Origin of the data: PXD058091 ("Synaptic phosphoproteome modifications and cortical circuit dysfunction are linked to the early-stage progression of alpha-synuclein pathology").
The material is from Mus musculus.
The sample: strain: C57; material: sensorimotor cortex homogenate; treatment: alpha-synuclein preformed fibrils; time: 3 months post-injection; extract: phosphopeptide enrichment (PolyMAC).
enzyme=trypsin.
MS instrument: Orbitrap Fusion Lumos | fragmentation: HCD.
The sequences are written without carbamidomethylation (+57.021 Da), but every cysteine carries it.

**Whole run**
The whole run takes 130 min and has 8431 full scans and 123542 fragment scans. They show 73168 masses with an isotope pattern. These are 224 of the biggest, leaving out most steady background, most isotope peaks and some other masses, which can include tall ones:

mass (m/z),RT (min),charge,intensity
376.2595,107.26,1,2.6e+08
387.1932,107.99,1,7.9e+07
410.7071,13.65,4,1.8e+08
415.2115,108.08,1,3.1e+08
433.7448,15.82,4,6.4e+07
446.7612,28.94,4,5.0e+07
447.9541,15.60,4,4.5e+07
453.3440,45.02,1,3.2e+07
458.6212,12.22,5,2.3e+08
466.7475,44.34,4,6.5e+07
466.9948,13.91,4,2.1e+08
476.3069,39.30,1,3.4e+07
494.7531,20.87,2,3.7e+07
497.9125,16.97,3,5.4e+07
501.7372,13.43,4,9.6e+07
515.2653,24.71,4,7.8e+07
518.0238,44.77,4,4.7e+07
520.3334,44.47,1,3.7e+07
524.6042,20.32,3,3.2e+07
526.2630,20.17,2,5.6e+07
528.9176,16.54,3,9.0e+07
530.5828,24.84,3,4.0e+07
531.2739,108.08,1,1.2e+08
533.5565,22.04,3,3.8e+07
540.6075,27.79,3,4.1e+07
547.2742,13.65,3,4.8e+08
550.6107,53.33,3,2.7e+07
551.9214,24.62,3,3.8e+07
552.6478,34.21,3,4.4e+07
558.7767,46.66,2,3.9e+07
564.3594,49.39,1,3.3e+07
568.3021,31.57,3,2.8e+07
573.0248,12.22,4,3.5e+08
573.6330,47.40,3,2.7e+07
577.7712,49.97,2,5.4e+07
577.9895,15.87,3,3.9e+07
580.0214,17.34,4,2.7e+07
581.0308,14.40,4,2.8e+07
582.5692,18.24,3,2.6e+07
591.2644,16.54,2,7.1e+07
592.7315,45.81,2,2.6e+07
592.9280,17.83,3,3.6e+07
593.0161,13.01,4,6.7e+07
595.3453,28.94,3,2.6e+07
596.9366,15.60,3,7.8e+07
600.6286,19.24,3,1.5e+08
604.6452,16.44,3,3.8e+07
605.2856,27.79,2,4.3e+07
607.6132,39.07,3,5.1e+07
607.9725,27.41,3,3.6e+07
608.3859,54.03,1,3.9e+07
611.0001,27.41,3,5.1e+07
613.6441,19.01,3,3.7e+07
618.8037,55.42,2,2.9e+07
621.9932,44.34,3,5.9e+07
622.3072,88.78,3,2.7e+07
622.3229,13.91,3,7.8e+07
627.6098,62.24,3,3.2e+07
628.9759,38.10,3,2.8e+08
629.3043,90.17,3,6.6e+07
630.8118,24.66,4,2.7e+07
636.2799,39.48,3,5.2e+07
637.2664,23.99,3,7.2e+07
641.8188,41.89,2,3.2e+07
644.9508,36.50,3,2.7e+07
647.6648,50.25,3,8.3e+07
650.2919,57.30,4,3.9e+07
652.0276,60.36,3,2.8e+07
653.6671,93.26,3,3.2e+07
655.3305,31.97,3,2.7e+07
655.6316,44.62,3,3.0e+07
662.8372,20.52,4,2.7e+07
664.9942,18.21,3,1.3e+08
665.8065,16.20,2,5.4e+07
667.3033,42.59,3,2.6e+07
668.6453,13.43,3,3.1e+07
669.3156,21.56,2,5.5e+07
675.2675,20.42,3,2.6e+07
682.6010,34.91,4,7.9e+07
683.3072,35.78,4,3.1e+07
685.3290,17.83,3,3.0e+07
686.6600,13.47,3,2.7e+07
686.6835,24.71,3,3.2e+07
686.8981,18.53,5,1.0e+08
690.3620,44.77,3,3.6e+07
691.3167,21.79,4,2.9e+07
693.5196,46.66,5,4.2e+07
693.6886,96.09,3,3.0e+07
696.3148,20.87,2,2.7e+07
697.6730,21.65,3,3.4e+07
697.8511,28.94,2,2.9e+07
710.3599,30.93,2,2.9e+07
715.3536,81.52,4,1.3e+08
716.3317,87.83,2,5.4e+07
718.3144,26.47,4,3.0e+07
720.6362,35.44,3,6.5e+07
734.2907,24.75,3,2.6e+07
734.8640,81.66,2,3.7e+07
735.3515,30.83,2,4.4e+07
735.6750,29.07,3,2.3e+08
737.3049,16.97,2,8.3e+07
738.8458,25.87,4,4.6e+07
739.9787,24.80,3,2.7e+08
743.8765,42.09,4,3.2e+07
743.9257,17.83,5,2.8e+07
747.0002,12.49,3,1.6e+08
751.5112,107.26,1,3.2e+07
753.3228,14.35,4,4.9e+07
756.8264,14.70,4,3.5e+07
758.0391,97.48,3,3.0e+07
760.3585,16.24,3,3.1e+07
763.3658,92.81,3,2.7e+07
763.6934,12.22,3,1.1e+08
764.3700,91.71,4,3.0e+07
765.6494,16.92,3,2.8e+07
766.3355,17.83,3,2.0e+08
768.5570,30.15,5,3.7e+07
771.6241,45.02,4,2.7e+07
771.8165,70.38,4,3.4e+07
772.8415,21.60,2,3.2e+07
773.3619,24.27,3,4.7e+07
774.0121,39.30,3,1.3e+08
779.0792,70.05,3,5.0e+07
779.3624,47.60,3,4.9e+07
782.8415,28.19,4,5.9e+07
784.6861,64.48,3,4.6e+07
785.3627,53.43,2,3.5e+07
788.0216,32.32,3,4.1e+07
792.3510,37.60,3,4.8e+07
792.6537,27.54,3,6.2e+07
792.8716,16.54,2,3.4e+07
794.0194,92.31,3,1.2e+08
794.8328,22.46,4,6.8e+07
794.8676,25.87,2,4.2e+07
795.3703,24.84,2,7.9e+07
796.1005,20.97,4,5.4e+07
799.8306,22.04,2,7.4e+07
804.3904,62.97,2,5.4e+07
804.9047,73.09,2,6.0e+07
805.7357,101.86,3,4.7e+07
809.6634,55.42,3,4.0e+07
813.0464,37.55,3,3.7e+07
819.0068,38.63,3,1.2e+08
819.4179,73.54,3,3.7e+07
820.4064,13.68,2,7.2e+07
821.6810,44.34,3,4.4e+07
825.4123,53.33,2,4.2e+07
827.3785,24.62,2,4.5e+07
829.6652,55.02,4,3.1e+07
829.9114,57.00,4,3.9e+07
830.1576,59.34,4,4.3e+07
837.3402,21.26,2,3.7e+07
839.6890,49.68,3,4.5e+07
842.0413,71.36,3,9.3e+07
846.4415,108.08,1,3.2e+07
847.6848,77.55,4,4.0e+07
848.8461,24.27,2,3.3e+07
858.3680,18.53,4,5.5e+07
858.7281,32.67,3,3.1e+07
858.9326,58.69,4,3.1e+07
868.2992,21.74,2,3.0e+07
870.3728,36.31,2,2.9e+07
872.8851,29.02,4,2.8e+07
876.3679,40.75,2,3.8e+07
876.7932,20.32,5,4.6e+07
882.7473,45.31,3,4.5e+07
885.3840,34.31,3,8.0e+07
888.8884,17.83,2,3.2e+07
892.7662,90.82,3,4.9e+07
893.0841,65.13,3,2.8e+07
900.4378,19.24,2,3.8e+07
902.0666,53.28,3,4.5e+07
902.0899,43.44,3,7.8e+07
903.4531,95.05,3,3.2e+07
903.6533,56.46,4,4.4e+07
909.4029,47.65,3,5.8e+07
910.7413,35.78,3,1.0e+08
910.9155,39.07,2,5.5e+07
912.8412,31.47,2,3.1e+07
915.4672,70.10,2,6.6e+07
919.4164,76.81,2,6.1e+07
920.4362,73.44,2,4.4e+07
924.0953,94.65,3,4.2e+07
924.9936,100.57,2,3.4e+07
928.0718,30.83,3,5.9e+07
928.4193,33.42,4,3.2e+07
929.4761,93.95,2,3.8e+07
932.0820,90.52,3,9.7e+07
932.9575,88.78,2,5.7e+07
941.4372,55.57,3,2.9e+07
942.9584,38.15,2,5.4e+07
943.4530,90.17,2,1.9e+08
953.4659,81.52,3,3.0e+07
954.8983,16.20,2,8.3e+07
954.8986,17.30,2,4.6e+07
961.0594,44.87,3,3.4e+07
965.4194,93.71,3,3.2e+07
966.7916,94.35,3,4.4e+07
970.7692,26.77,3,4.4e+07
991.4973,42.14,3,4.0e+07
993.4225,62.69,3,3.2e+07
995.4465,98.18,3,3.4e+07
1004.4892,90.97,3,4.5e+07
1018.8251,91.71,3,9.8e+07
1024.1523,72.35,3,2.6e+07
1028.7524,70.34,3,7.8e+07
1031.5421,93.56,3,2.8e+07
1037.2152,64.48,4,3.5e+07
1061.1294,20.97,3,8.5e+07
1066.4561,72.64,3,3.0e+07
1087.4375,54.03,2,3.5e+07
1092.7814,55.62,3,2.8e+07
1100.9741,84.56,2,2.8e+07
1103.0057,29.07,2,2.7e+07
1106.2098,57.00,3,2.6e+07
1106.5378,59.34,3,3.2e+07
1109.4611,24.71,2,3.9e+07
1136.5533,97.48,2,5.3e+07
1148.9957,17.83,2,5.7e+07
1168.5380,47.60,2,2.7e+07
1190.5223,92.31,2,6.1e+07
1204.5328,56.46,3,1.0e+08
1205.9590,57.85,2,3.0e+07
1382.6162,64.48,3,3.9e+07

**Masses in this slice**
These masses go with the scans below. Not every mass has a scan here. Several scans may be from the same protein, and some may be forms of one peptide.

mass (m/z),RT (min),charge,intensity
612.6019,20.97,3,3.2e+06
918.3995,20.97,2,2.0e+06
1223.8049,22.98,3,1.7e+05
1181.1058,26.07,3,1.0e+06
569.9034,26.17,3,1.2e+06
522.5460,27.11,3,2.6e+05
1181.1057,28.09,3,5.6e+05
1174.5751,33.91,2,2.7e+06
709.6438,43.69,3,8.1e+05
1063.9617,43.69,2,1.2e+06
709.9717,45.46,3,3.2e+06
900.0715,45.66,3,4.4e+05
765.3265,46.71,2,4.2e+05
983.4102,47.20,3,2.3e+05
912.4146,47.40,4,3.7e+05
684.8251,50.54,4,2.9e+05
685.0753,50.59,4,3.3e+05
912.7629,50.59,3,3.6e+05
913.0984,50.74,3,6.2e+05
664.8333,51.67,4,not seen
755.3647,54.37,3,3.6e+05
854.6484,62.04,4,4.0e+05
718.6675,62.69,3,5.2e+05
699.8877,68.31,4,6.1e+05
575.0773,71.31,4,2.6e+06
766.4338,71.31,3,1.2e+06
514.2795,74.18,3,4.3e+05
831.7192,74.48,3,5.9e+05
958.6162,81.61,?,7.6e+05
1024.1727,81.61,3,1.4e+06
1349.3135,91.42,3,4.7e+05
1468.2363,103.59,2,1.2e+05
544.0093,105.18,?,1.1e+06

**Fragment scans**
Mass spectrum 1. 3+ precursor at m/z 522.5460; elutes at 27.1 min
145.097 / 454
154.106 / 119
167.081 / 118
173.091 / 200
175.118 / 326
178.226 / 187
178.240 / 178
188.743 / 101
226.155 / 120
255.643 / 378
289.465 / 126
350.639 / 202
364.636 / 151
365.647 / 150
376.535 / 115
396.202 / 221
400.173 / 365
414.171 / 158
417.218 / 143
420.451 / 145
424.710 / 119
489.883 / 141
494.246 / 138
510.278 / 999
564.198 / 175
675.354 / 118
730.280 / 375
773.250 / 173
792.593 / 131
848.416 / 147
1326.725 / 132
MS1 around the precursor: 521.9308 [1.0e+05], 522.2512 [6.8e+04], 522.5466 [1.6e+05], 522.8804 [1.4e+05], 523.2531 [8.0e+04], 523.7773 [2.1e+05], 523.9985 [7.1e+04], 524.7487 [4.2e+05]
Proposed sequence: VPS[+79.9663]EAPS[+79.9663]PMPTHR (confidence 90%)
Marked peaks:
- 175.118: y1
- 510.278: y4
- 255.643: y4 2+
- 564.198: b5
- 396.202: y3-NH3
- 730.280: b7-H3PO4
- 489.883: precursor-H3PO4 3+

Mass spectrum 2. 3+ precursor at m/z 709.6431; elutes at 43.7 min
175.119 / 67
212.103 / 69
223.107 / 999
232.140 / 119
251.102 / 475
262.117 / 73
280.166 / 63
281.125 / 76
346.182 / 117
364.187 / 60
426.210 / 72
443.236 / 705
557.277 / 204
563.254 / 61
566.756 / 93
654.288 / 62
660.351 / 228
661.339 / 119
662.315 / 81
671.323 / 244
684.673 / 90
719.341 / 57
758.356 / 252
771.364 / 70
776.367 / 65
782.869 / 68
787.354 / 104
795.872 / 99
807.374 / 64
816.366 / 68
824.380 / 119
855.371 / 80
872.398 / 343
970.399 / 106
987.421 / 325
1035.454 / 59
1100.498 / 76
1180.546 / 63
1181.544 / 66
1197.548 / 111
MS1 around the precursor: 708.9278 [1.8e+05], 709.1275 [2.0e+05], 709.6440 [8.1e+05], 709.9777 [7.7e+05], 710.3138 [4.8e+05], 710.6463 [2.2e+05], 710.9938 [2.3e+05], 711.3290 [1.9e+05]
Proposed sequence: SYLGPGSTS[+79.9663]PLDNSNNPNGR (confidence 80%) / SYLGPGST[+79.9663]SPLDNSNNPNGR (confidence 15%)
The fragments leave the site open.
Marked peaks under the best match:
- 175.119: y1
- 232.140: y2
- 346.182: y3
- 443.236: y4
- 557.277: y5
- 671.323: y6
- 758.356: y7
- 872.398: y8
- 987.421: y9
- 1100.498: y10
- 1197.548: y11
- 251.102: b2
- 364.187: b3
- 662.315: b7
- 426.210: y4-NH3
- 654.288: y6-NH3
- 855.371: y8-NH3
- 970.399: y9-NH3
- 1180.546: y11-NH3
- 223.107: a2
- 212.103: NP internal
- 1181.544: y11-NH3 isotope

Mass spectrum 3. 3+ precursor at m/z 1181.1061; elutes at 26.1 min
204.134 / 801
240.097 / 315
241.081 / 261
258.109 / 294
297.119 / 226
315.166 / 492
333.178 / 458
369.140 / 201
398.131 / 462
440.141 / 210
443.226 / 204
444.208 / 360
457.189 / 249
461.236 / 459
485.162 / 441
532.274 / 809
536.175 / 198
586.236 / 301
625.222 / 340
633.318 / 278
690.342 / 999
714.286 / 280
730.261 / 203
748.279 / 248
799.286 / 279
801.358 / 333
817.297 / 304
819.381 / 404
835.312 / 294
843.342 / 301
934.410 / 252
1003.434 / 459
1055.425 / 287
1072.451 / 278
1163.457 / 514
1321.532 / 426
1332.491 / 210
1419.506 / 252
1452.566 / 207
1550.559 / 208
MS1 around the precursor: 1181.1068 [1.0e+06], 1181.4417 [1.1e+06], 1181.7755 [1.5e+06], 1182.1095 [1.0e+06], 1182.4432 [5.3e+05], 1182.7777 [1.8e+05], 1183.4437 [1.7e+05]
Proposed sequence: EGGGDSSASSPTEEEQEQGEMSACS[+79.9663]DEGTAQEGK (confidence 90%)
Marked peaks:
- 204.134: y2
- 333.178: y3
- 461.236: y4
- 532.274: y5
- 633.318: y6
- 690.342: y7
- 819.381: y8
- 934.410: y9
- 1332.491: y12
- 1419.506: y13
- 1550.559: y14
- 748.279: b9
- 835.312: b10
- 315.166: y3-H2O
- 443.226: y4-H2O
- 444.208: y4-NH3
- 801.358: y8-H2O
- 1003.434: y10-H3PO4
- 1163.457: y11-H3PO4
- 1321.532: y13-H3PO4
- 1452.566: y14-H3PO4
- 398.131: b5-H2O
- 485.162: b6-H2O
- 730.261: b9-H2O
- 817.297: b10-H2O
- 240.097: EQ-H2O internal
- 258.109: EQ internal
- 586.236: PTEEE internal

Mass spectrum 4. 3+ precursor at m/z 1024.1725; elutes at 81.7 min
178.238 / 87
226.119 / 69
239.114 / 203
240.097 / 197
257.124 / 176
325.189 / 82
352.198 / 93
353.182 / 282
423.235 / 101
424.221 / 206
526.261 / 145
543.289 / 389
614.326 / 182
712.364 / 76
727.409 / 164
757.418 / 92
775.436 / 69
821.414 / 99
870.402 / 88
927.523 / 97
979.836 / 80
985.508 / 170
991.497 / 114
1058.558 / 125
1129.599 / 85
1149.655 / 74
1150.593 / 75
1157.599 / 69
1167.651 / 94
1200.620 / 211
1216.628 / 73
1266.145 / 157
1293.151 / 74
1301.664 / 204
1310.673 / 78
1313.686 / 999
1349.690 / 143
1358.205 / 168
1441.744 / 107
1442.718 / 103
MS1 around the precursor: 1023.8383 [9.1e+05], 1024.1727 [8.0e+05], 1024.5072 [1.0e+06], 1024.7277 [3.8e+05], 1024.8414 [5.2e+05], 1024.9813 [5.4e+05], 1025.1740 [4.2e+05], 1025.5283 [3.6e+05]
Proposed sequence: QQIAMSAIVRS[+79.9663]PEHQPSAMSLLAPPSSR via the M+1 peak (confidence 50%) / QQIAMS[+79.9663]AIVRSPEHQPSAMSLLAPPSSR via the M+1 peak (confidence 45%)
The fragments leave the site open.
Marked peaks under the best match:
- 543.289: y5
- 614.326: y6
- 727.409: y7
- 927.523: y9
- 1058.558: y10
- 1129.599: y11
- 1216.628: y12
- 1313.686: y13
- 1441.744: y14
- 257.124: b2
- 526.261: y5-NH3
- 712.364: y14-H2O 2+
- 1200.620: y23-H3PO4 2+
- 1266.145: y24-H3PO4 2+
- 1301.664: y25-H3PO4 2+
- 1358.205: y26-H3PO4 2+
- 239.114: b2-H2O
- 240.097: b2-NH3
- 352.198: b3-H2O
- 353.182: b3-NH3
- 423.235: b4-H2O
- 424.221: b4-NH3
- 870.402: b15-NH3 2+
- 226.119: QP internal

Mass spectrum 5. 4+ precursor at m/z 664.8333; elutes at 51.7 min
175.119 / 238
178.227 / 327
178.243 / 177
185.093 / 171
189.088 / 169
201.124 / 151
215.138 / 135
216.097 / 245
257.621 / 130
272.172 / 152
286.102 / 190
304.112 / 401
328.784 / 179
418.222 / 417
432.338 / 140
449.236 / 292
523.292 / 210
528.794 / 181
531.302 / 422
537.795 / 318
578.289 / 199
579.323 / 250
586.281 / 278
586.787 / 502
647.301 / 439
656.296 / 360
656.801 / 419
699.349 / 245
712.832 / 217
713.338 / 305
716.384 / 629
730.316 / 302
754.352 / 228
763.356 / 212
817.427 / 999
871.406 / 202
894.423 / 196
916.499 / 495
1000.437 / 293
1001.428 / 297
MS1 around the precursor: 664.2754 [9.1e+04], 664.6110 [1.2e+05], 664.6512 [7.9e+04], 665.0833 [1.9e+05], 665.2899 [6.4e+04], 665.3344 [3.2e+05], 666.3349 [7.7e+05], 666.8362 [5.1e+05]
Proposed sequence: SQHQTKEEQSQITSQVTGQIGWR (confidence 90%)
Marked peaks:
- 175.119: y1
- 418.222: y3
- 531.302: y4
- 716.384: y6
- 817.427: y7
- 916.499: y8
- 216.097: b2
- 656.296: b11 2+
- 712.832: b12 2+
- 763.356: b13 2+
- 699.349: y6-NH3
- 647.301: b11-H2O 2+
- 754.352: b13-H2O 2+
- 189.088: TS internal
- 201.124: VT internal
- 215.138: IT internal
- 656.801: b11 2+ isotope
- 713.338: b12 2+ isotope

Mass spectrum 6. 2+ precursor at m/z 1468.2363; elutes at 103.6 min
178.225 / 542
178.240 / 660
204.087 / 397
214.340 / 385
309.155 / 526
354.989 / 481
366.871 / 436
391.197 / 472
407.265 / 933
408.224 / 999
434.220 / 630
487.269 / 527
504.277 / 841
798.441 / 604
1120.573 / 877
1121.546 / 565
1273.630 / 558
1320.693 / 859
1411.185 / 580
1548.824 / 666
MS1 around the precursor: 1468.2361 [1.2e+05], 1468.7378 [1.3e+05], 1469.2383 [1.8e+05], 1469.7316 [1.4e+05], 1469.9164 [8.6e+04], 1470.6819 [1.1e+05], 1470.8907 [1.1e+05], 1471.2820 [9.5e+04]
Proposed sequence: NPPVILYDEATSSLDSITEETILGAMR (confidence 90%)
Marked peaks:
- 434.220: y4
- 1120.573: y10
- 1320.693: y12
- 1548.824: y14
- 1411.185: y26 2+
- 309.155: b3
- 408.224: b4
- 391.197: b4-NH3
- 504.277: b5-NH3
- 407.265: PPVI internal

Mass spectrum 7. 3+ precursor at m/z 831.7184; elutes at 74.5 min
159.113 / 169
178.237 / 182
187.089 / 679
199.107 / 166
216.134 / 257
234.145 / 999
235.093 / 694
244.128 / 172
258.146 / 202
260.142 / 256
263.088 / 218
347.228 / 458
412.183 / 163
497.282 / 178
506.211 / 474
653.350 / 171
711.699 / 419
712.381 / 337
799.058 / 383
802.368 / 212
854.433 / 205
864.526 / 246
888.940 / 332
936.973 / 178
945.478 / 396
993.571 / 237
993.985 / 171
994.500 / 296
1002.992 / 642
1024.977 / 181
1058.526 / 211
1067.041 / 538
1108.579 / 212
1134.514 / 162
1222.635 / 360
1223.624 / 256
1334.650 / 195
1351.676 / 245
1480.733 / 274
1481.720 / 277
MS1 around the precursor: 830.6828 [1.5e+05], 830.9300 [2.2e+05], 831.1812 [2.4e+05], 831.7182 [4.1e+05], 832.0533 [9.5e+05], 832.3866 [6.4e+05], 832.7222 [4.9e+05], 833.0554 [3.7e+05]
Proposed sequence: MMKDIS[+79.9663]NLEENDETRFILSK (confidence 99%)
Marked peaks:
- 234.145: y2
- 347.228: y3
- 864.526: y7
- 993.571: y8
- 497.282: y8 2+
- 1108.579: y9
- 1222.635: y10
- 1351.676: y11
- 1480.733: y12
- 854.433: y14 2+
- 263.088: b2
- 506.211: b4
- 216.134: y2-H2O
- 1334.650: y11-NH3
- 888.940: y15-H3PO4 2+
- 945.478: y16-H3PO4 2+
- 1002.992: y17-H3PO4 2+
- 1067.041: y18-H3PO4 2+
- 187.089: b3-H2O 2+
- 802.368: b7-H3PO4
- 1024.977: b17-H3PO4 2+
- 235.093: a2
- 799.058: precursor-H3PO4 3+
- 244.128: KD internal
- 260.142: MK internal

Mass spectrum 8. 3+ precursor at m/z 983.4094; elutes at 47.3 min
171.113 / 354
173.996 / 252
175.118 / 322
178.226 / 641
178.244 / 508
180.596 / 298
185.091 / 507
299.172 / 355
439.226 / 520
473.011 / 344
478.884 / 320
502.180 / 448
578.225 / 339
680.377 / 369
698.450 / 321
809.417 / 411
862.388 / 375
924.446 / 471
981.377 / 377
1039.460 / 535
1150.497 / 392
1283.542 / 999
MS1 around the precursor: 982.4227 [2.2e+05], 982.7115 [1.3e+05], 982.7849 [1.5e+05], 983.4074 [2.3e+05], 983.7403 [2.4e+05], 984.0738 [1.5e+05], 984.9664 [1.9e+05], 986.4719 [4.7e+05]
Proposed sequence: VAQTPDSSDGGLS[+79.9663]PSGEDEDDEQLTYR (confidence 45%) / VAQT[+79.9663]PDSSDGGLSPSGEDEDDEQLTYR (confidence 20%) / VAQTPDS[+79.9663]SDGGLSPSGEDEDDEQLTYR (confidence 10%) / VAQTPDSS[+79.9663]DGGLSPSGEDEDDEQLTYR (confidence 10%)
The fragments leave the site open.
Marked peaks under the best match:
- 175.118: y1
- 439.226: y3
- 680.377: y5
- 809.417: y6
- 924.446: y7
- 1039.460: y8
- 1283.542: y10
- 171.113: b2
- 299.172: b3
- 1150.497: y9-H2O
- 185.091: PS internal
- 502.180: PDSSD internal

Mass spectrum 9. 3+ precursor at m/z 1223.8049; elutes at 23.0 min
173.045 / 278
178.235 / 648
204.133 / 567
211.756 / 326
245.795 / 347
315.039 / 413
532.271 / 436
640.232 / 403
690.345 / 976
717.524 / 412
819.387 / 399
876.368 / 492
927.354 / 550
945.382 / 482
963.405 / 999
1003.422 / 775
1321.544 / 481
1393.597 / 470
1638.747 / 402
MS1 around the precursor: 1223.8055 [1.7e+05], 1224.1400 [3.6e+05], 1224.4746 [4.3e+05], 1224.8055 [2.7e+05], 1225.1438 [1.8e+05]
Against scan 3, the neutral mass is about 128.10 Da heavier. The peaks in common include scan 3's y2, y5, y7 and y8. Shifted by that mass: that scan's b9 to 876.368 (b10 here), b10 to 963.405 (b11 here).
Proposed sequence: KEGGGDSSASSPTEEEQEQGEMSACS[+79.9663]DEGTAQEGK (confidence 55%)
Marked peaks:
- 204.133: y2
- 532.271: y5
- 690.345: y7
- 819.387: y8
- 876.368: b10
- 963.405: b11
- 1003.422: y10-H3PO4
- 1321.544: y13-H3PO4
- 945.382: b11-H2O

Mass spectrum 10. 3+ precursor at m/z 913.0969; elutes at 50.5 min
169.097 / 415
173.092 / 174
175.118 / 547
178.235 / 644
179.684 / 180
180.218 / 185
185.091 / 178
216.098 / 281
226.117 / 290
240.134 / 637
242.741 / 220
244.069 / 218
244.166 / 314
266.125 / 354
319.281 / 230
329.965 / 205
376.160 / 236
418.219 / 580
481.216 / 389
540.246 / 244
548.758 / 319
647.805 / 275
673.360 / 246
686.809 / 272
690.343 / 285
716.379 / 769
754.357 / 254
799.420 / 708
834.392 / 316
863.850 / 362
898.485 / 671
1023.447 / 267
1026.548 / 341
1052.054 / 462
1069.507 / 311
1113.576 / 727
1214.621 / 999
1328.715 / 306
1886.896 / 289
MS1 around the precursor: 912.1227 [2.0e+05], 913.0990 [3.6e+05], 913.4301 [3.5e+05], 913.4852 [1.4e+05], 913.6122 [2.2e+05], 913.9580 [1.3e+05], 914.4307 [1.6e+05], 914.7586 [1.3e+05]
Proposed sequence: SQHQTKEEQSQITSQVT[+79.9663]GQIGWR via the M+1 peak (confidence 95%)
Marked peaks:
- 175.118: y1
- 418.219: y3
- 716.379: y6
- 216.098: b2
- 481.216: b4
- 548.758: b9 2+
- 799.420: y7-H3PO4
- 898.485: y8-H3PO4
- 1026.548: y9-H3PO4
- 1113.576: y10-H3PO4
- 1214.621: y11-H3PO4
- 647.805: y11-H2O 2+
- 1069.507: y18-NH3 2+
- 540.246: b9-NH3 2+
- 754.357: b13-H2O 2+
- 266.125: QH internal

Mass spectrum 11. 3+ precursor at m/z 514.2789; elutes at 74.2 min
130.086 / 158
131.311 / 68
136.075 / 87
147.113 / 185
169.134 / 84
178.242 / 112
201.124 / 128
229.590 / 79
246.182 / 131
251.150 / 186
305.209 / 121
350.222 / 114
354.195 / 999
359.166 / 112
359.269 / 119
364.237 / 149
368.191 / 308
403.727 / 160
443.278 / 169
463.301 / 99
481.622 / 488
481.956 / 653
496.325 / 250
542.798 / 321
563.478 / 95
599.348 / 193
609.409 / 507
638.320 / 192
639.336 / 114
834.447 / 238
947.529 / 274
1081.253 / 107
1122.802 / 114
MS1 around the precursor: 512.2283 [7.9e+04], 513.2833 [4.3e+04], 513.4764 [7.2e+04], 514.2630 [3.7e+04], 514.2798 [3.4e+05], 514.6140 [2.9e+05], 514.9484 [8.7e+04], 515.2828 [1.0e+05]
Proposed sequence: DSRPLS[+79.9663]PVLHLVK (confidence 98%)
Marked peaks:
- 147.113: y1
- 246.182: y2
- 359.269: y3
- 496.325: y4
- 609.409: y5
- 305.209: y5 2+
- 359.166: b3
- 130.086: y1-NH3
- 638.320: b6-H3PO4
- 368.191: b7-H3PO4 2+
- 834.447: b8-H3PO4
- 947.529: b9-H3PO4
- 542.798: b10-H3PO4 2+
- 599.348: b11-H3PO4 2+
- 481.622: precursor-H3PO4 3+
- 251.150: LH internal
- 350.222: VLH internal
- 364.237: LHL internal
- 463.301: VLHL internal
- 481.956: precursor-H3PO4 3+ isotope

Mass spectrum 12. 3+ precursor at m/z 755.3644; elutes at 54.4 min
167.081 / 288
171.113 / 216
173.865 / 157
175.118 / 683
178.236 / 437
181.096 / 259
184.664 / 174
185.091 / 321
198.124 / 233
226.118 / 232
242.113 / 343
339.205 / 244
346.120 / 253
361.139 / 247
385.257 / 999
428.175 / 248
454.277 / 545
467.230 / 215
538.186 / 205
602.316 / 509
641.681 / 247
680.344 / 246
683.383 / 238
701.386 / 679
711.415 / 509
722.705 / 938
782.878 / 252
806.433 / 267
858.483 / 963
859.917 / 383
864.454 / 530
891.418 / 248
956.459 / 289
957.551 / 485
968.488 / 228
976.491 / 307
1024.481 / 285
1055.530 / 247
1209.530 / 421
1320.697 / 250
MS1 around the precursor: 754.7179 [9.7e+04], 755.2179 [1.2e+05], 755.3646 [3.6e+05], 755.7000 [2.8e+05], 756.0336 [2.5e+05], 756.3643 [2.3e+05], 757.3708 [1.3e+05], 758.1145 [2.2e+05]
Proposed sequence: KSSGEIVYCGQVFEKS[+79.9663]PLR (confidence 99%)
Marked peaks:
- 175.118: y1
- 385.257: y3
- 680.344: y5
- 956.459: y7
- 1055.530: y8
- 602.316: b6
- 701.386: b7
- 864.454: b8
- 1024.481: b9
- 454.277: y4-H3PO4
- 711.415: y6-H3PO4
- 858.483: y7-H3PO4
- 957.551: y8-H3PO4
- 198.124: b2-H2O
- 683.383: b7-H2O
- 722.705: precursor-H3PO4 3+
- 346.120: CGQ internal
- 361.139: SSGE internal

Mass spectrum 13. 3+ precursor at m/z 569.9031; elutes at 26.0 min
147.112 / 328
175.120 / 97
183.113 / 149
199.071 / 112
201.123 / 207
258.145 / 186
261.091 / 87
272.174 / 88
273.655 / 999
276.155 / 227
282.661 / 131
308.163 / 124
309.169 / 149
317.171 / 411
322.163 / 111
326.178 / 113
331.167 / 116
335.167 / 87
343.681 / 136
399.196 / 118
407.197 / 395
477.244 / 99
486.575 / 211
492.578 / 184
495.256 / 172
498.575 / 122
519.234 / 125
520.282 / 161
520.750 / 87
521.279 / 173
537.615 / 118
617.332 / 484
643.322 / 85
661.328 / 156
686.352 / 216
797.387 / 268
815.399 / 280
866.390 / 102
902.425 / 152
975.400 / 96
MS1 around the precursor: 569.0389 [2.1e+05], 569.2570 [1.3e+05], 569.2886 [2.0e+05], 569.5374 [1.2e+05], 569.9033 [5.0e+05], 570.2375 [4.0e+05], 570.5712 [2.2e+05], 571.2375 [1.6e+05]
Proposed sequence: EVKSS[+79.9663]PSES[+79.9663]PLMEK (confidence 70%) / EVKS[+79.9663]SPSES[+79.9663]PLMEK (confidence 25%)
The fragments leave the site open.
Marked peaks under the best match:
- 147.112: y1
- 276.155: y2
- 407.197: y3
- 520.282: y4
- 617.332: y5
- 309.169: y5 2+
- 258.145: y2-H2O
- 686.352: y6-H3PO4
- 343.681: y6-H3PO4 2+
- 815.399: y7-H3PO4
- 902.425: y8-H3PO4
- 201.123: a2

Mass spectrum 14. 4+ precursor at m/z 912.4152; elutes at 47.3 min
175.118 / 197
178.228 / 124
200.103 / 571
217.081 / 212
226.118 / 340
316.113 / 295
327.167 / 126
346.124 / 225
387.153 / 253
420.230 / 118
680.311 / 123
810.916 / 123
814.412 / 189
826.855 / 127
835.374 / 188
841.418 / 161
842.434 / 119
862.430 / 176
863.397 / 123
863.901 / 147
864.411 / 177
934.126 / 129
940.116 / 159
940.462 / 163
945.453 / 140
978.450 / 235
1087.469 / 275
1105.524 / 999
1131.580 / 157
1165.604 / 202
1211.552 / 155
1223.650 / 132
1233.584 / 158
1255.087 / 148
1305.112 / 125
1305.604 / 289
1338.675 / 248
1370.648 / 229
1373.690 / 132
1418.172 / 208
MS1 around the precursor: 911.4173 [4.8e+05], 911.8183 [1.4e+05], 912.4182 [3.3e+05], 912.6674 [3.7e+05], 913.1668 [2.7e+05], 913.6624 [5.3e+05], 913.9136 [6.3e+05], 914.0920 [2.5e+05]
Proposed sequence: AGAASEEVPQTSLSSARPGT[+79.9663]PSDHQPQEATQFER (confidence 15%) / AGAASEEVPQTS[+79.9663]LSSARPGTPSDHQPQEATQFER (confidence 15%) / AGAASEEVPQTSLS[+79.9663]SARPGTPSDHQPQEATQFER (confidence 10%) / AGAASEEVPQTSLSS[+79.9663]ARPGTPSDHQPQEATQFER (confidence 10%)
The fragments leave the site open.
Marked peaks under the best match:
- 175.118: y1
- 226.118: y3 2+
- 1105.524: y9
- 1233.584: y10
- 1370.648: y11
- 835.374: y14 2+
- 200.103: b3
- 863.397: y7-NH3
- 1305.112: y24-H3PO4 2+
- 940.462: b20-H3PO4 2+
- 327.167: PQT internal
- 346.124: SEE internal
- 1305.604: y24-H3PO4 2+ isotope

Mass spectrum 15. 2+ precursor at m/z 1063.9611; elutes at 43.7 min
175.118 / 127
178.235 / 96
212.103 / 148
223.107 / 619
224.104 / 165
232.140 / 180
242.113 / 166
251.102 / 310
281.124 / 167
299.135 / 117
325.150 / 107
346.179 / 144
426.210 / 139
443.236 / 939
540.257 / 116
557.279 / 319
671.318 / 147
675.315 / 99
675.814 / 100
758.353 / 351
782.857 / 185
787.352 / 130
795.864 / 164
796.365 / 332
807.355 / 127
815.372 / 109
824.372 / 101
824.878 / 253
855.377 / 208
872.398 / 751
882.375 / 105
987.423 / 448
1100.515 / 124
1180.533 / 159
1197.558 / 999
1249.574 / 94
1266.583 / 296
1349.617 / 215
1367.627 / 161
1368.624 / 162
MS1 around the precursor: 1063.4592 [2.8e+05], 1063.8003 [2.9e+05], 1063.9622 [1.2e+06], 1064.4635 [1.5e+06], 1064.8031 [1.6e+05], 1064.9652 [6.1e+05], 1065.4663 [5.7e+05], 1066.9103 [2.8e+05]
Proposed sequence: SYLGPGSTS[+79.9663]PLDNSNNPNGR (confidence 98%)
Marked peaks:
- 175.118: y1
- 232.140: y2
- 346.179: y3
- 443.236: y4
- 557.279: y5
- 671.318: y6
- 758.353: y7
- 872.398: y8
- 987.423: y9
- 1100.515: y10
- 1197.558: y11
- 882.375: y17 2+
- 251.102: b2
- 426.210: y4-NH3
- 540.257: y5-NH3
- 855.377: y8-NH3
- 1180.533: y11-NH3
- 1266.583: y12-H3PO4
- 1367.627: y13-H3PO4
- 223.107: a2
- 212.103: NP internal
- 224.104: PGS-H2O internal
- 242.113: PGS internal
- 299.135: GPGS internal
- 1368.624: y13-H3PO4 isotope

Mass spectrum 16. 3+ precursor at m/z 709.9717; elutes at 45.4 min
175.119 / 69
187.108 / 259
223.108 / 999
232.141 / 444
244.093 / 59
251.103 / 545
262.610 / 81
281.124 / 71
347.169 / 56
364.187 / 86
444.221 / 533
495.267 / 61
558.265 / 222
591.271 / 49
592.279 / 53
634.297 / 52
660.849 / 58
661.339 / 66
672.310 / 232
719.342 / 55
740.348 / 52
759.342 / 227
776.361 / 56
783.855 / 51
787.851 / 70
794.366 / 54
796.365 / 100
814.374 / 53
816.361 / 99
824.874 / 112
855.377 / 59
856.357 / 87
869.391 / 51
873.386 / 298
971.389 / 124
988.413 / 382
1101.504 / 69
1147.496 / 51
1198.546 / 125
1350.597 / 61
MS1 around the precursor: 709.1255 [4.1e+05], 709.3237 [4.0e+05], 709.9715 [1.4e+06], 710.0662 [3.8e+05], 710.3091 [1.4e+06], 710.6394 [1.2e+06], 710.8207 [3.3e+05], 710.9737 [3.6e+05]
Proposed sequence: SYLGPGSTSPLDNS[+79.9663]NNPN[+0.9840]GR (confidence 40%)
Marked peaks:
- 175.119: y1
- 232.141: y2
- 347.169: y3
- 444.221: y4
- 558.265: y5
- 672.310: y6
- 251.103: b2
- 364.187: b3
- 855.377: y8-H3PO4
- 223.108: a2

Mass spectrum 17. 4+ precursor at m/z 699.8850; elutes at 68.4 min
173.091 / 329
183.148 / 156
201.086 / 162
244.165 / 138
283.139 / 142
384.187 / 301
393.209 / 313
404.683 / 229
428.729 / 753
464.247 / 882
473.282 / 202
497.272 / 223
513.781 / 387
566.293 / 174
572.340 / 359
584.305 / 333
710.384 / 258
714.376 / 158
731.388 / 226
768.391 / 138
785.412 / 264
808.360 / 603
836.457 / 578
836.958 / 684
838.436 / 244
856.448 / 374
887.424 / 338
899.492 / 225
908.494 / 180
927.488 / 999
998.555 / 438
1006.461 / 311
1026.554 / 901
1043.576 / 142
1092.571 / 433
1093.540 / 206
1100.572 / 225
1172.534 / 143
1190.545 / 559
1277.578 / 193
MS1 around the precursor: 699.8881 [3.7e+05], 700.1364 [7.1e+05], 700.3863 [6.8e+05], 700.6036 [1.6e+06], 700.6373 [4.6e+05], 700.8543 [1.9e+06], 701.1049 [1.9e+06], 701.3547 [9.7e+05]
Proposed sequence: AENGKLVIN[+0.9840]GKPITIFQERDPTNIK (confidence 30%) / AEN[+0.9840]GKLVINGKPITIFQERDPTNIK (confidence 25%)
The fragments leave the site open.
Marked peaks under the best match:
- 572.340: y5
- 1100.572: y9
- 731.388: y12 2+
- 836.457: y14 2+
- 201.086: b2
- 173.091: a2
- 836.958: y14 2+ isotope

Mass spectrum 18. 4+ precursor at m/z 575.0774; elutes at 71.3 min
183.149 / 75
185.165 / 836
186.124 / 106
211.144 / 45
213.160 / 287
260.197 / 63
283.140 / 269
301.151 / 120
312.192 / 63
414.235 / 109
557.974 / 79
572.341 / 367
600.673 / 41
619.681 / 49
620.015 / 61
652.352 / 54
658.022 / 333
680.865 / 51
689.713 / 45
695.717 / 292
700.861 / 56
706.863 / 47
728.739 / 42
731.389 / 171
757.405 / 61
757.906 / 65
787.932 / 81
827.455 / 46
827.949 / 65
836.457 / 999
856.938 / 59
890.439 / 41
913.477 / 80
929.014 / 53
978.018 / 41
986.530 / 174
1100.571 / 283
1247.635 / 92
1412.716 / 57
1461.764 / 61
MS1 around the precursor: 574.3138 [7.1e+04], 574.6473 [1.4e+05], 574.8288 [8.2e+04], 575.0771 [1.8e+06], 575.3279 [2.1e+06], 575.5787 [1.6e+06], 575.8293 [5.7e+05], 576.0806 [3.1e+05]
Proposed sequence: LVIN[+0.9840]GKPITIFQERDPTNIK (confidence 98%)
Marked peaks:
- 260.197: y2
- 572.341: y5
- 1100.571: y9
- 1247.635: y10
- 680.865: y11 2+
- 1461.764: y12
- 731.389: y12 2+
- 787.932: y13 2+
- 836.457: y14 2+
- 557.974: y14 3+
- 600.673: y15 3+
- 929.014: y16 2+
- 619.681: y16 3+
- 986.530: y17 2+
- 658.022: y17 3+
- 695.717: y18 3+
- 728.739: y19 3+
- 213.160: b2
- 827.455: y14-H2O 2+
- 827.949: y14-NH3 2+
- 978.018: y17-NH3 2+
- 185.165: a2
- 183.149: PI-CO internal
- 186.124: GK internal
- 211.144: PI internal
- 301.151: N[+0.9840]GK internal
- 312.192: PIT internal
- 414.235: IN[+0.9840]GK internal
- 620.015: y16 3+ isotope

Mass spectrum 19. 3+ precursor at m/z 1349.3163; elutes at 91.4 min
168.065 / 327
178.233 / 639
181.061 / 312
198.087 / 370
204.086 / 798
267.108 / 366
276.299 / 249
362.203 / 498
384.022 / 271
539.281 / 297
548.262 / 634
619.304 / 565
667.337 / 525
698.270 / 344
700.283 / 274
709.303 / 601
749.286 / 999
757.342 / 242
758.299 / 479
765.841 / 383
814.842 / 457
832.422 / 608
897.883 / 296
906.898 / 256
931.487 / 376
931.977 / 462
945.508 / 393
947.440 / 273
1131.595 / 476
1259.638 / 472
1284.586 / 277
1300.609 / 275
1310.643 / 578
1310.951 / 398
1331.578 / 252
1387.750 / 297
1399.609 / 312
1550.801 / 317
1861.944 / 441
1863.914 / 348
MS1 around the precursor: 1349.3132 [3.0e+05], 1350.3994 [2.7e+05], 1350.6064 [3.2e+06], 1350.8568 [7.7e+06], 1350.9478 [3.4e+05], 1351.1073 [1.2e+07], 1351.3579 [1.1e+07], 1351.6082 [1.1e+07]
Proposed sequence: EHS[+79.9663]NEHVTESVADLLALEEPVDYKQSVLNVAGETGGK via the M+1 peak (confidence 50%) / EHSNEHVT[+79.9663]ESVADLLALEEPVDYKQSVLNVAGETGGK via the M+1 peak (confidence 20%) / EHSNEHVTES[+79.9663]VADLLALEEPVDYKQSVLNVAGETGGK via the M+1 peak (confidence 15%)
The fragments leave the site open.
Marked peaks under the best match:
- 362.203: y4
- 548.262: y6
- 619.304: y7
- 832.422: y9
- 945.508: y10
- 1131.595: y12
- 1259.638: y13
- 1387.750: y14
- 1550.801: y15
- 1861.944: y18
- 931.487: y18 2+
- 267.108: b2
- 758.299: b13 2+
- 814.842: b14 2+
- 906.898: b16 2+
- 709.303: b13-H3PO4 2+
- 749.286: b13-H2O 2+
- 765.841: b14-H3PO4 2+
- 897.883: b16-H2O 2+

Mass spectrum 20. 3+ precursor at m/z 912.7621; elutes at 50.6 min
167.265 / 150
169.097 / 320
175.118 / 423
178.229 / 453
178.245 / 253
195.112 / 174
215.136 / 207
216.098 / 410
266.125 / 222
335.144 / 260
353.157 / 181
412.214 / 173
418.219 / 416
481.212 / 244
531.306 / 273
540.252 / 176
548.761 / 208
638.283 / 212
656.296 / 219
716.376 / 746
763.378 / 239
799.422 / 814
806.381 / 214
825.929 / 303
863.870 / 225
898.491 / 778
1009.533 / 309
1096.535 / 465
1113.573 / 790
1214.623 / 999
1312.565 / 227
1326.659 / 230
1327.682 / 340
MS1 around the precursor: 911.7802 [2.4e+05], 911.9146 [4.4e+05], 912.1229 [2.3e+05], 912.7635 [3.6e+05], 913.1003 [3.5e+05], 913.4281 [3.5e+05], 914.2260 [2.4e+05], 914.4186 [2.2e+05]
Relative to scan 5, this peptide measures about 79.96 Da heavier. The peaks in common include that scan's b2, b11 2+, y1, y3, y4 and y6.
Proposed sequence: SQHQTKEEQSQITSQVT[+79.9663]GQIGWR (confidence 99%)
Marked peaks:
- 175.118: y1
- 418.219: y3
- 531.306: y4
- 716.376: y6
- 216.098: b2
- 353.157: b3
- 481.212: b4
- 548.761: b9 2+
- 656.296: b11 2+
- 763.378: b13 2+
- 799.422: y7-H3PO4
- 898.491: y8-H3PO4
- 1113.573: y10-H3PO4
- 1214.623: y11-H3PO4
- 335.144: b3-H2O
- 540.252: b9-NH3 2+
- 266.125: QH internal

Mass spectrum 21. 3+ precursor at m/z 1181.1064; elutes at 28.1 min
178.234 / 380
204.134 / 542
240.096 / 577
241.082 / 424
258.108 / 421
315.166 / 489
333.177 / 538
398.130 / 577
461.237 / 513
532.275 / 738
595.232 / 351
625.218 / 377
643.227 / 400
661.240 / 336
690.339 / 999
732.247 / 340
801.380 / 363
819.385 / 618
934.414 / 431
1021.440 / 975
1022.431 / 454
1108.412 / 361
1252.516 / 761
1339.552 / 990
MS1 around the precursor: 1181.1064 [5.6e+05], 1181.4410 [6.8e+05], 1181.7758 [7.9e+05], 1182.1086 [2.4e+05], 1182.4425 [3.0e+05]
Same precursor as scan 3, but 2 min later. A modification may sit on another residue here, which would move the fragments between the two sites. Shared peaks include that scan's y2, y3, y4, y5, y7, y8 and y9.
Proposed sequence: EGGGDSSASS[+79.9663]PTEEEQEQGEMSACSDEGTAQEGK (confidence 65%) / EGGGDSSASSPT[+79.9663]EEEQEQGEMSACSDEGTAQEGK (confidence 15%) / EGGGDSSAS[+79.9663]SPTEEEQEQGEMSACSDEGTAQEGK (confidence 5%)
The fragments leave the site open.
Marked peaks under the best match:
- 204.134: y2
- 333.177: y3
- 461.237: y4
- 532.275: y5
- 690.339: y7
- 819.385: y8
- 934.414: y9
- 1021.440: y10
- 1252.516: y12
- 1339.552: y13
- 661.240: b8
- 315.166: y3-H2O
- 801.380: y8-H2O
- 398.130: b5-H2O
- 643.227: b8-H2O
- 240.096: EQ-H2O internal
- 258.108: EQ internal

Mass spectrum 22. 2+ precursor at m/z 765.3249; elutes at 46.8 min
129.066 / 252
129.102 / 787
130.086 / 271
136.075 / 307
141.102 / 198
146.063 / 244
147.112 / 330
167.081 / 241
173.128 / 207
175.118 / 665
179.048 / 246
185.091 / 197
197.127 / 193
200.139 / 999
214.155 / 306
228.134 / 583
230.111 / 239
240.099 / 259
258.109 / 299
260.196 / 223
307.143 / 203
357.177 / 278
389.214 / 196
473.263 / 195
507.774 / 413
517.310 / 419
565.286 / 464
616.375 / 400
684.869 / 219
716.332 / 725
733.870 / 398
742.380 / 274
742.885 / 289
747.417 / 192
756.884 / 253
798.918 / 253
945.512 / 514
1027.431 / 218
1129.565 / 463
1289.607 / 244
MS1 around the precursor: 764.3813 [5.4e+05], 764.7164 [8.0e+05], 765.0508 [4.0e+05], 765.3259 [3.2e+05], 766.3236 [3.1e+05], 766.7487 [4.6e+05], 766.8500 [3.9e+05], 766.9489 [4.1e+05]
Proposed sequence: [+42.0106]-MEDS[+79.9663]PTMVKVDR (confidence 99%)
Marked peaks:
- 175.118: y1
- 389.214: y3
- 517.310: y4
- 616.375: y5
- 747.417: y6
- 945.512: y8
- 473.263: y8 2+
- 507.774: y9-H3PO4 2+
- 1129.565: y10-H3PO4
- 565.286: y10-H3PO4 2+
- 146.063: a1
- 716.332: precursor-H3PO4 2+

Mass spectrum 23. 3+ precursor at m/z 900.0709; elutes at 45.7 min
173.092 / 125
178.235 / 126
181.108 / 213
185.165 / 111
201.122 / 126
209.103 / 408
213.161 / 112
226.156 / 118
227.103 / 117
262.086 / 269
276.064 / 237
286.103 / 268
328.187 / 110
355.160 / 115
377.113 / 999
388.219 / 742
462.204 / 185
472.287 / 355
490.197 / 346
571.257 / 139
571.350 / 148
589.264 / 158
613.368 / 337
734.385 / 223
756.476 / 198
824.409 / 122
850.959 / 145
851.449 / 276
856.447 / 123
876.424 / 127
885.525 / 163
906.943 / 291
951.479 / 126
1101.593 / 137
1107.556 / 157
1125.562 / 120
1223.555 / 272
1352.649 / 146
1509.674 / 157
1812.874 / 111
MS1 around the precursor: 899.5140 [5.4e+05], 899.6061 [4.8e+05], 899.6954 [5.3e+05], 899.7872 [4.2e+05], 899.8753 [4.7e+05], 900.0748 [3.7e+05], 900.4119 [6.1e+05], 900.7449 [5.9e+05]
Proposed sequence: TCDIVIEGSQSPTSPVCSS[+79.9663]PKPGSK (confidence 70%) / TCDIVIEGSQSPTSPVCS[+79.9663]SPKPGSK (confidence 15%)
The fragments leave the site open.
Marked peaks under the best match:
- 388.219: y4
- 613.368: y6
- 1223.555: y11
- 262.086: b2
- 377.113: b3
- 490.197: b4
- 589.264: b5
- 571.257: b5-H2O
- 462.204: a4
- 328.187: DIV internal

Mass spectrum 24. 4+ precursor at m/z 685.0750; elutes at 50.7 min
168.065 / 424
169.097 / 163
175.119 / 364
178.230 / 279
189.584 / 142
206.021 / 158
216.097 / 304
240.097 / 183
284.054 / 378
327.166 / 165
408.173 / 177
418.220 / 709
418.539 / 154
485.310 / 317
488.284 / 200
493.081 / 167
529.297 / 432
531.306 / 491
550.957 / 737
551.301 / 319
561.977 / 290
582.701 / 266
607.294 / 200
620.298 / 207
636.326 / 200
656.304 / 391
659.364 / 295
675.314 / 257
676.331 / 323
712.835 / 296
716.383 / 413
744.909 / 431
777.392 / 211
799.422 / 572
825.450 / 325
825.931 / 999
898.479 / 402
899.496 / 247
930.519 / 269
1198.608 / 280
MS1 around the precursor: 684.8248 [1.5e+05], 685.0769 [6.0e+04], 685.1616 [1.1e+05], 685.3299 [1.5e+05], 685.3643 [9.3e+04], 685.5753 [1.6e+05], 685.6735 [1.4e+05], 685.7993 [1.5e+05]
Proposed sequence: SQHQTKEEQSQITSQVT[+79.9663]GQIGWR via the M+1 peak (confidence 98%)
Marked peaks:
- 175.119: y1
- 418.220: y3
- 531.306: y4
- 659.364: y5
- 716.383: y6
- 777.392: y13 2+
- 216.097: b2
- 656.304: b11 2+
- 712.835: b12 2+
- 799.422: y7-H3PO4
- 898.479: y8-H3PO4

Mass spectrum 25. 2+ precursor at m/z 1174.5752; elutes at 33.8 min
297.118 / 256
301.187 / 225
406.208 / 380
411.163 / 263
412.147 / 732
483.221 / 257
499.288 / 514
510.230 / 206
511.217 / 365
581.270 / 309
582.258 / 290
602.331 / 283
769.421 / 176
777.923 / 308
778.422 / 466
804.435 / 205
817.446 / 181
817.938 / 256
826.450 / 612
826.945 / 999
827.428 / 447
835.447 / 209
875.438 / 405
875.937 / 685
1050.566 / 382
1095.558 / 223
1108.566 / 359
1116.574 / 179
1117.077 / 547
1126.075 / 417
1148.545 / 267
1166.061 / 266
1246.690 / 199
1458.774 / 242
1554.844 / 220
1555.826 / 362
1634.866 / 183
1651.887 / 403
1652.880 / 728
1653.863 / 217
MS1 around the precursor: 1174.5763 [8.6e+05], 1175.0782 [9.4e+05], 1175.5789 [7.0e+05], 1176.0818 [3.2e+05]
Proposed sequence: QGQDVAPPPNPVPQRTS[+79.9663]PTGPK (confidence 80%) / QGQDVAPPPNPVPQRT[+79.9663]SPTGPK (confidence 10%)
The fragments leave the site open.
Marked peaks under the best match:
- 301.187: y3
- 499.288: y5
- 1148.545: y10
- 875.438: y16 2+
- 1050.566: y10-H3PO4
- 1246.690: y12-H3PO4
- 1554.844: y15-H3PO4
- 777.923: y15-H3PO4 2+
- 1651.887: y16-H3PO4
- 826.450: y16-H3PO4 2+
- 297.118: b3-NH3
- 411.163: b4-H2O
- 412.147: b4-NH3
- 510.230: b5-H2O
- 511.217: b5-NH3
- 581.270: b6-H2O
- 582.258: b6-NH3
- 1166.061: precursor-NH3 2+
- 406.208: PPPN internal
- 602.331: PPPNPV internal
- 778.422: y15-H3PO4 2+ isotope
- 826.945: y16-H3PO4 2+ isotope
- 875.937: y16 2+ isotope
- 1652.880: y16-H3PO4 isotope

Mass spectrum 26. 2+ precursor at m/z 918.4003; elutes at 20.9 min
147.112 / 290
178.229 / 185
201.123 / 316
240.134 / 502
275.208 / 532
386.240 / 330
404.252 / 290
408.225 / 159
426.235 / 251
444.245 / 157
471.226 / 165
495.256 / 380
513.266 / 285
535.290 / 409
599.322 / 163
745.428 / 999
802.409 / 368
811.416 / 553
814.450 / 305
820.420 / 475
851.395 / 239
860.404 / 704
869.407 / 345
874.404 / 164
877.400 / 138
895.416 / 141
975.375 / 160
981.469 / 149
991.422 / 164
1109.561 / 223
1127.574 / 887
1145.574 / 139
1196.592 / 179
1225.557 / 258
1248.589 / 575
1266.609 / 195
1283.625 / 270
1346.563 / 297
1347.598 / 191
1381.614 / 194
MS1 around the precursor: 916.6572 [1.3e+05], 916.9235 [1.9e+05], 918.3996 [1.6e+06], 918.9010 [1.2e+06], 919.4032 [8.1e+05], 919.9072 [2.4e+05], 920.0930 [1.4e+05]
Proposed sequence: EVKSS[+79.9663]PSES[+79.9663]PLMEKK (confidence 90%) / EVKS[+79.9663]SPSES[+79.9663]PLMEKK (confidence 5%)
The fragments leave the site open.
Marked peaks under the best match:
- 147.112: y1
- 275.208: y2
- 404.252: y3
- 535.290: y4
- 745.428: y6
- 1225.557: y10
- 444.245: b4
- 386.240: y3-H2O
- 814.450: y7-H3PO4
- 1127.574: y10-H3PO4
- 1381.614: y12-H3PO4
- 426.235: b4-H2O
- 513.266: b5-H3PO4
- 201.123: a2
- 869.407: precursor-H3PO4 2+
- 471.226: PLME internal
- 599.322: PLMEK internal

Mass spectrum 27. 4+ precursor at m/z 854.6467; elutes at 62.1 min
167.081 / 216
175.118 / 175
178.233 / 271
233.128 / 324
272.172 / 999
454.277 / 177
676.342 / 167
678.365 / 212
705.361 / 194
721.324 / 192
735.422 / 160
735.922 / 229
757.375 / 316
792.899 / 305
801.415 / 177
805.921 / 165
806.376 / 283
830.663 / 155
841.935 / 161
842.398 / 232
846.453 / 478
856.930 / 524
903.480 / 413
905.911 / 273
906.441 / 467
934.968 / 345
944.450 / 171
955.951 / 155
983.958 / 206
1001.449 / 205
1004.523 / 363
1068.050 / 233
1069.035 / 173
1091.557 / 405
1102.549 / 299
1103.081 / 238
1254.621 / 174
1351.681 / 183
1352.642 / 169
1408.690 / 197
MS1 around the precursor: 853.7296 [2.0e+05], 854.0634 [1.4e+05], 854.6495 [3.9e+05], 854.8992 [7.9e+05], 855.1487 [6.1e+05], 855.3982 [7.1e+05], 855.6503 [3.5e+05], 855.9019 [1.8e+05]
Proposed sequence: KFS[+79.9663]LQERPAGSCLGAQVGPYSTGPASHIS[+79.9663]PR (confidence 50%) / KFSLQERPAGS[+79.9663]CLGAQVGPYSTGPASHIS[+79.9663]PR (confidence 45%)
The fragments leave the site open.
Marked peaks under the best match:
- 175.118: y1
- 272.172: y2
- 944.450: y8
- 1001.449: y9
- 721.324: b12 2+
- 806.376: b14 2+
- 905.911: b16 2+
- 983.958: b18 2+
- 454.277: y4-H3PO4
- 678.365: y6-H3PO4
- 846.453: y8-H3PO4
- 903.480: y9-H3PO4
- 1004.523: y10-H3PO4
- 1091.557: y11-H3PO4
- 1254.621: y12-H3PO4
- 1351.681: y13-H3PO4
- 676.342: y13-H3PO4 2+
- 1408.690: y14-H3PO4
- 757.375: b14-H3PO4 2+
- 792.899: b15-H3PO4 2+
- 856.930: b16-H3PO4 2+
- 934.968: b18-H3PO4 2+

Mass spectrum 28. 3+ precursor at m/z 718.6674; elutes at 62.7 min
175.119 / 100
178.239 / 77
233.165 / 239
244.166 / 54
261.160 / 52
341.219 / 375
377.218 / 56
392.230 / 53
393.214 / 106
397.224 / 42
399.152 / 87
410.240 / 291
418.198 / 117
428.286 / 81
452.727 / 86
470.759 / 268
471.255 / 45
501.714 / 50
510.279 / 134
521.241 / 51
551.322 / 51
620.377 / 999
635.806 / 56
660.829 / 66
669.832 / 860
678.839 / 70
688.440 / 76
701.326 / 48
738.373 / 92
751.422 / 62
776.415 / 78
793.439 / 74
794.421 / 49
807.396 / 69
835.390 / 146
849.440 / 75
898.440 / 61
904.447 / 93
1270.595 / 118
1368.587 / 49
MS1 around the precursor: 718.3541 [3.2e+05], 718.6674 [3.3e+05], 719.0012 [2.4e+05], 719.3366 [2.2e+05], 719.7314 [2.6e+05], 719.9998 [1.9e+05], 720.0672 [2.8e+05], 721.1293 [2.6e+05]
Proposed sequence: FILSKVPS[+79.9663]EAPS[+79.9663]PMPTHR (confidence 90%)
Marked peaks:
- 175.119: y1
- 510.279: y4
- 738.373: y6
- 501.714: y8 2+
- 261.160: b2
- 688.440: b6
- 807.396: y7-H3PO4
- 904.447: y8-H3PO4
- 452.727: y8-H3PO4 2+
- 1368.587: y12-H3PO4
- 898.440: y16-H3PO4 2+
- 233.165: a2

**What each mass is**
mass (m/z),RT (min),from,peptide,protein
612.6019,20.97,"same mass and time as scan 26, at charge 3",EVKSS[+79.9663]PSES[+79.9663]PLMEKK (site uncertain),Slc20a1
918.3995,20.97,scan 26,EVKSS[+79.9663]PSES[+79.9663]PLMEKK (site uncertain),Slc20a1
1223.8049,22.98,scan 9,KEGGGDSSASSPTEEEQEQGEMSACS[+79.9663]DEGTAQEGK (uncertain),"Marcksl1, if the peptide is right"
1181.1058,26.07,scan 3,EGGGDSSASSPTEEEQEQGEMSACS[+79.9663]DEGTAQEGK,Marcksl1
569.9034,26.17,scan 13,EVKSS[+79.9663]PSES[+79.9663]PLMEK (site uncertain),Slc20a1
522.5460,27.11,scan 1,VPS[+79.9663]EAPS[+79.9663]PMPTHR,Slc6a17
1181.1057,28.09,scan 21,EGGGDSSASS[+79.9663]PTEEEQEQGEMSACSDEGTAQEGK (site uncertain),Marcksl1
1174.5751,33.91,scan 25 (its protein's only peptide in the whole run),QGQDVAPPPNPVPQRTS[+79.9663]PTGPK (site uncertain),Mapre3 (rests on one peptide)
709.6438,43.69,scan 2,SYLGPGSTS[+79.9663]PLDNSNNPNGR (site uncertain),Slc6a17
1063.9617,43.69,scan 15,SYLGPGSTS[+79.9663]PLDNSNNPNGR,Slc6a17
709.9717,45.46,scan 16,SYLGPGSTSPLDNS[+79.9663]NNPN[+0.9840]GR (only a guess),"Slc6a17, if the peptide is right"
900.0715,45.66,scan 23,TCDIVIEGSQSPTSPVCSS[+79.9663]PKPGSK (site uncertain),Fbxo10
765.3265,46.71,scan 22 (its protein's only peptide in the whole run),[+42.0106]-MEDS[+79.9663]PTMVKVDR,Slc14a1 (rests on one peptide)
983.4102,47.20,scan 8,VAQTPDSSDGGLS[+79.9663]PSGEDEDDEQLTYR (only a guess),"Fbxo10, if the peptide is right"
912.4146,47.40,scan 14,AGAASEEVPQTSLSSARPGT[+79.9663]PSDHQPQEATQFER (only a guess),"a variant or close relative of Gigyf2, if the peptide is right"
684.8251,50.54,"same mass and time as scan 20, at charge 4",SQHQTKEEQSQITSQVT[+79.9663]GQIGWR,Ap2m1
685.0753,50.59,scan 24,SQHQTKEEQSQITSQVT[+79.9663]GQIGWR via the M+1 peak,Ap2m1
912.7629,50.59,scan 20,SQHQTKEEQSQITSQVT[+79.9663]GQIGWR,Ap2m1
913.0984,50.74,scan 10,SQHQTKEEQSQITSQVT[+79.9663]GQIGWR via the M+1 peak,Ap2m1
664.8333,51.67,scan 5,SQHQTKEEQSQITSQVTGQIGWR,Ap2m1
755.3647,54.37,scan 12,KSSGEIVYCGQVFEKS[+79.9663]PLR,Rpl18a
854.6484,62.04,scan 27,KFS[+79.9663]LQERPAGSCLGAQVGPYSTGPASHIS[+79.9663]PR (site uncertain),Camkk1
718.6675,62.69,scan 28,FILSKVPS[+79.9663]EAPS[+79.9663]PMPTHR,Slc6a17
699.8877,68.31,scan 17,AENGKLVIN[+0.9840]GKPITIFQERDPTNIK (only a guess),"Gapdh, if the peptide is right"
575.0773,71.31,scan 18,LVIN[+0.9840]GKPITIFQERDPTNIK,Gapdh
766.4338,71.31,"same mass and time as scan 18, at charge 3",LVIN[+0.9840]GKPITIFQERDPTNIK,Gapdh
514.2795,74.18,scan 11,DSRPLS[+79.9663]PVLHLVK,Sec24b
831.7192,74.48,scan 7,MMKDIS[+79.9663]NLEENDETRFILSK,Slc6a17
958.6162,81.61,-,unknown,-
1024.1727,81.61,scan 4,QQIAMSAIVRS[+79.9663]PEHQPSAMSLLAPPSSR via the M+1 peak (site uncertain),Cit
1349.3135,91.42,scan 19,EHS[+79.9663]NEHVTESVADLLALEEPVDYKQSVLNVAGETGGK via the M+1 peak (site uncertain),Slc6a17
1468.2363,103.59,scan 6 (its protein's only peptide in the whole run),NPPVILYDEATSSLDSITEETILGAMR,Abcb7 (rests on one peptide)
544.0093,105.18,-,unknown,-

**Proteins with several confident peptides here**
- Scans 1, 2, 7, 15, 19 and 28: 5 peptides of Sodium-dependent neutral amino acid transporter SLC6A17 (Slc6a17, Q8BJI1). These scans cover residues 11-47 and 660-712 of its 727 residues. Scan 16 may belong here too.
- Scans 13 and 26: 2 peptides of Sodium-dependent phosphate transporter 1 (Slc20a1, Q61609). These scans cover residues 265-279 of its 681 residues.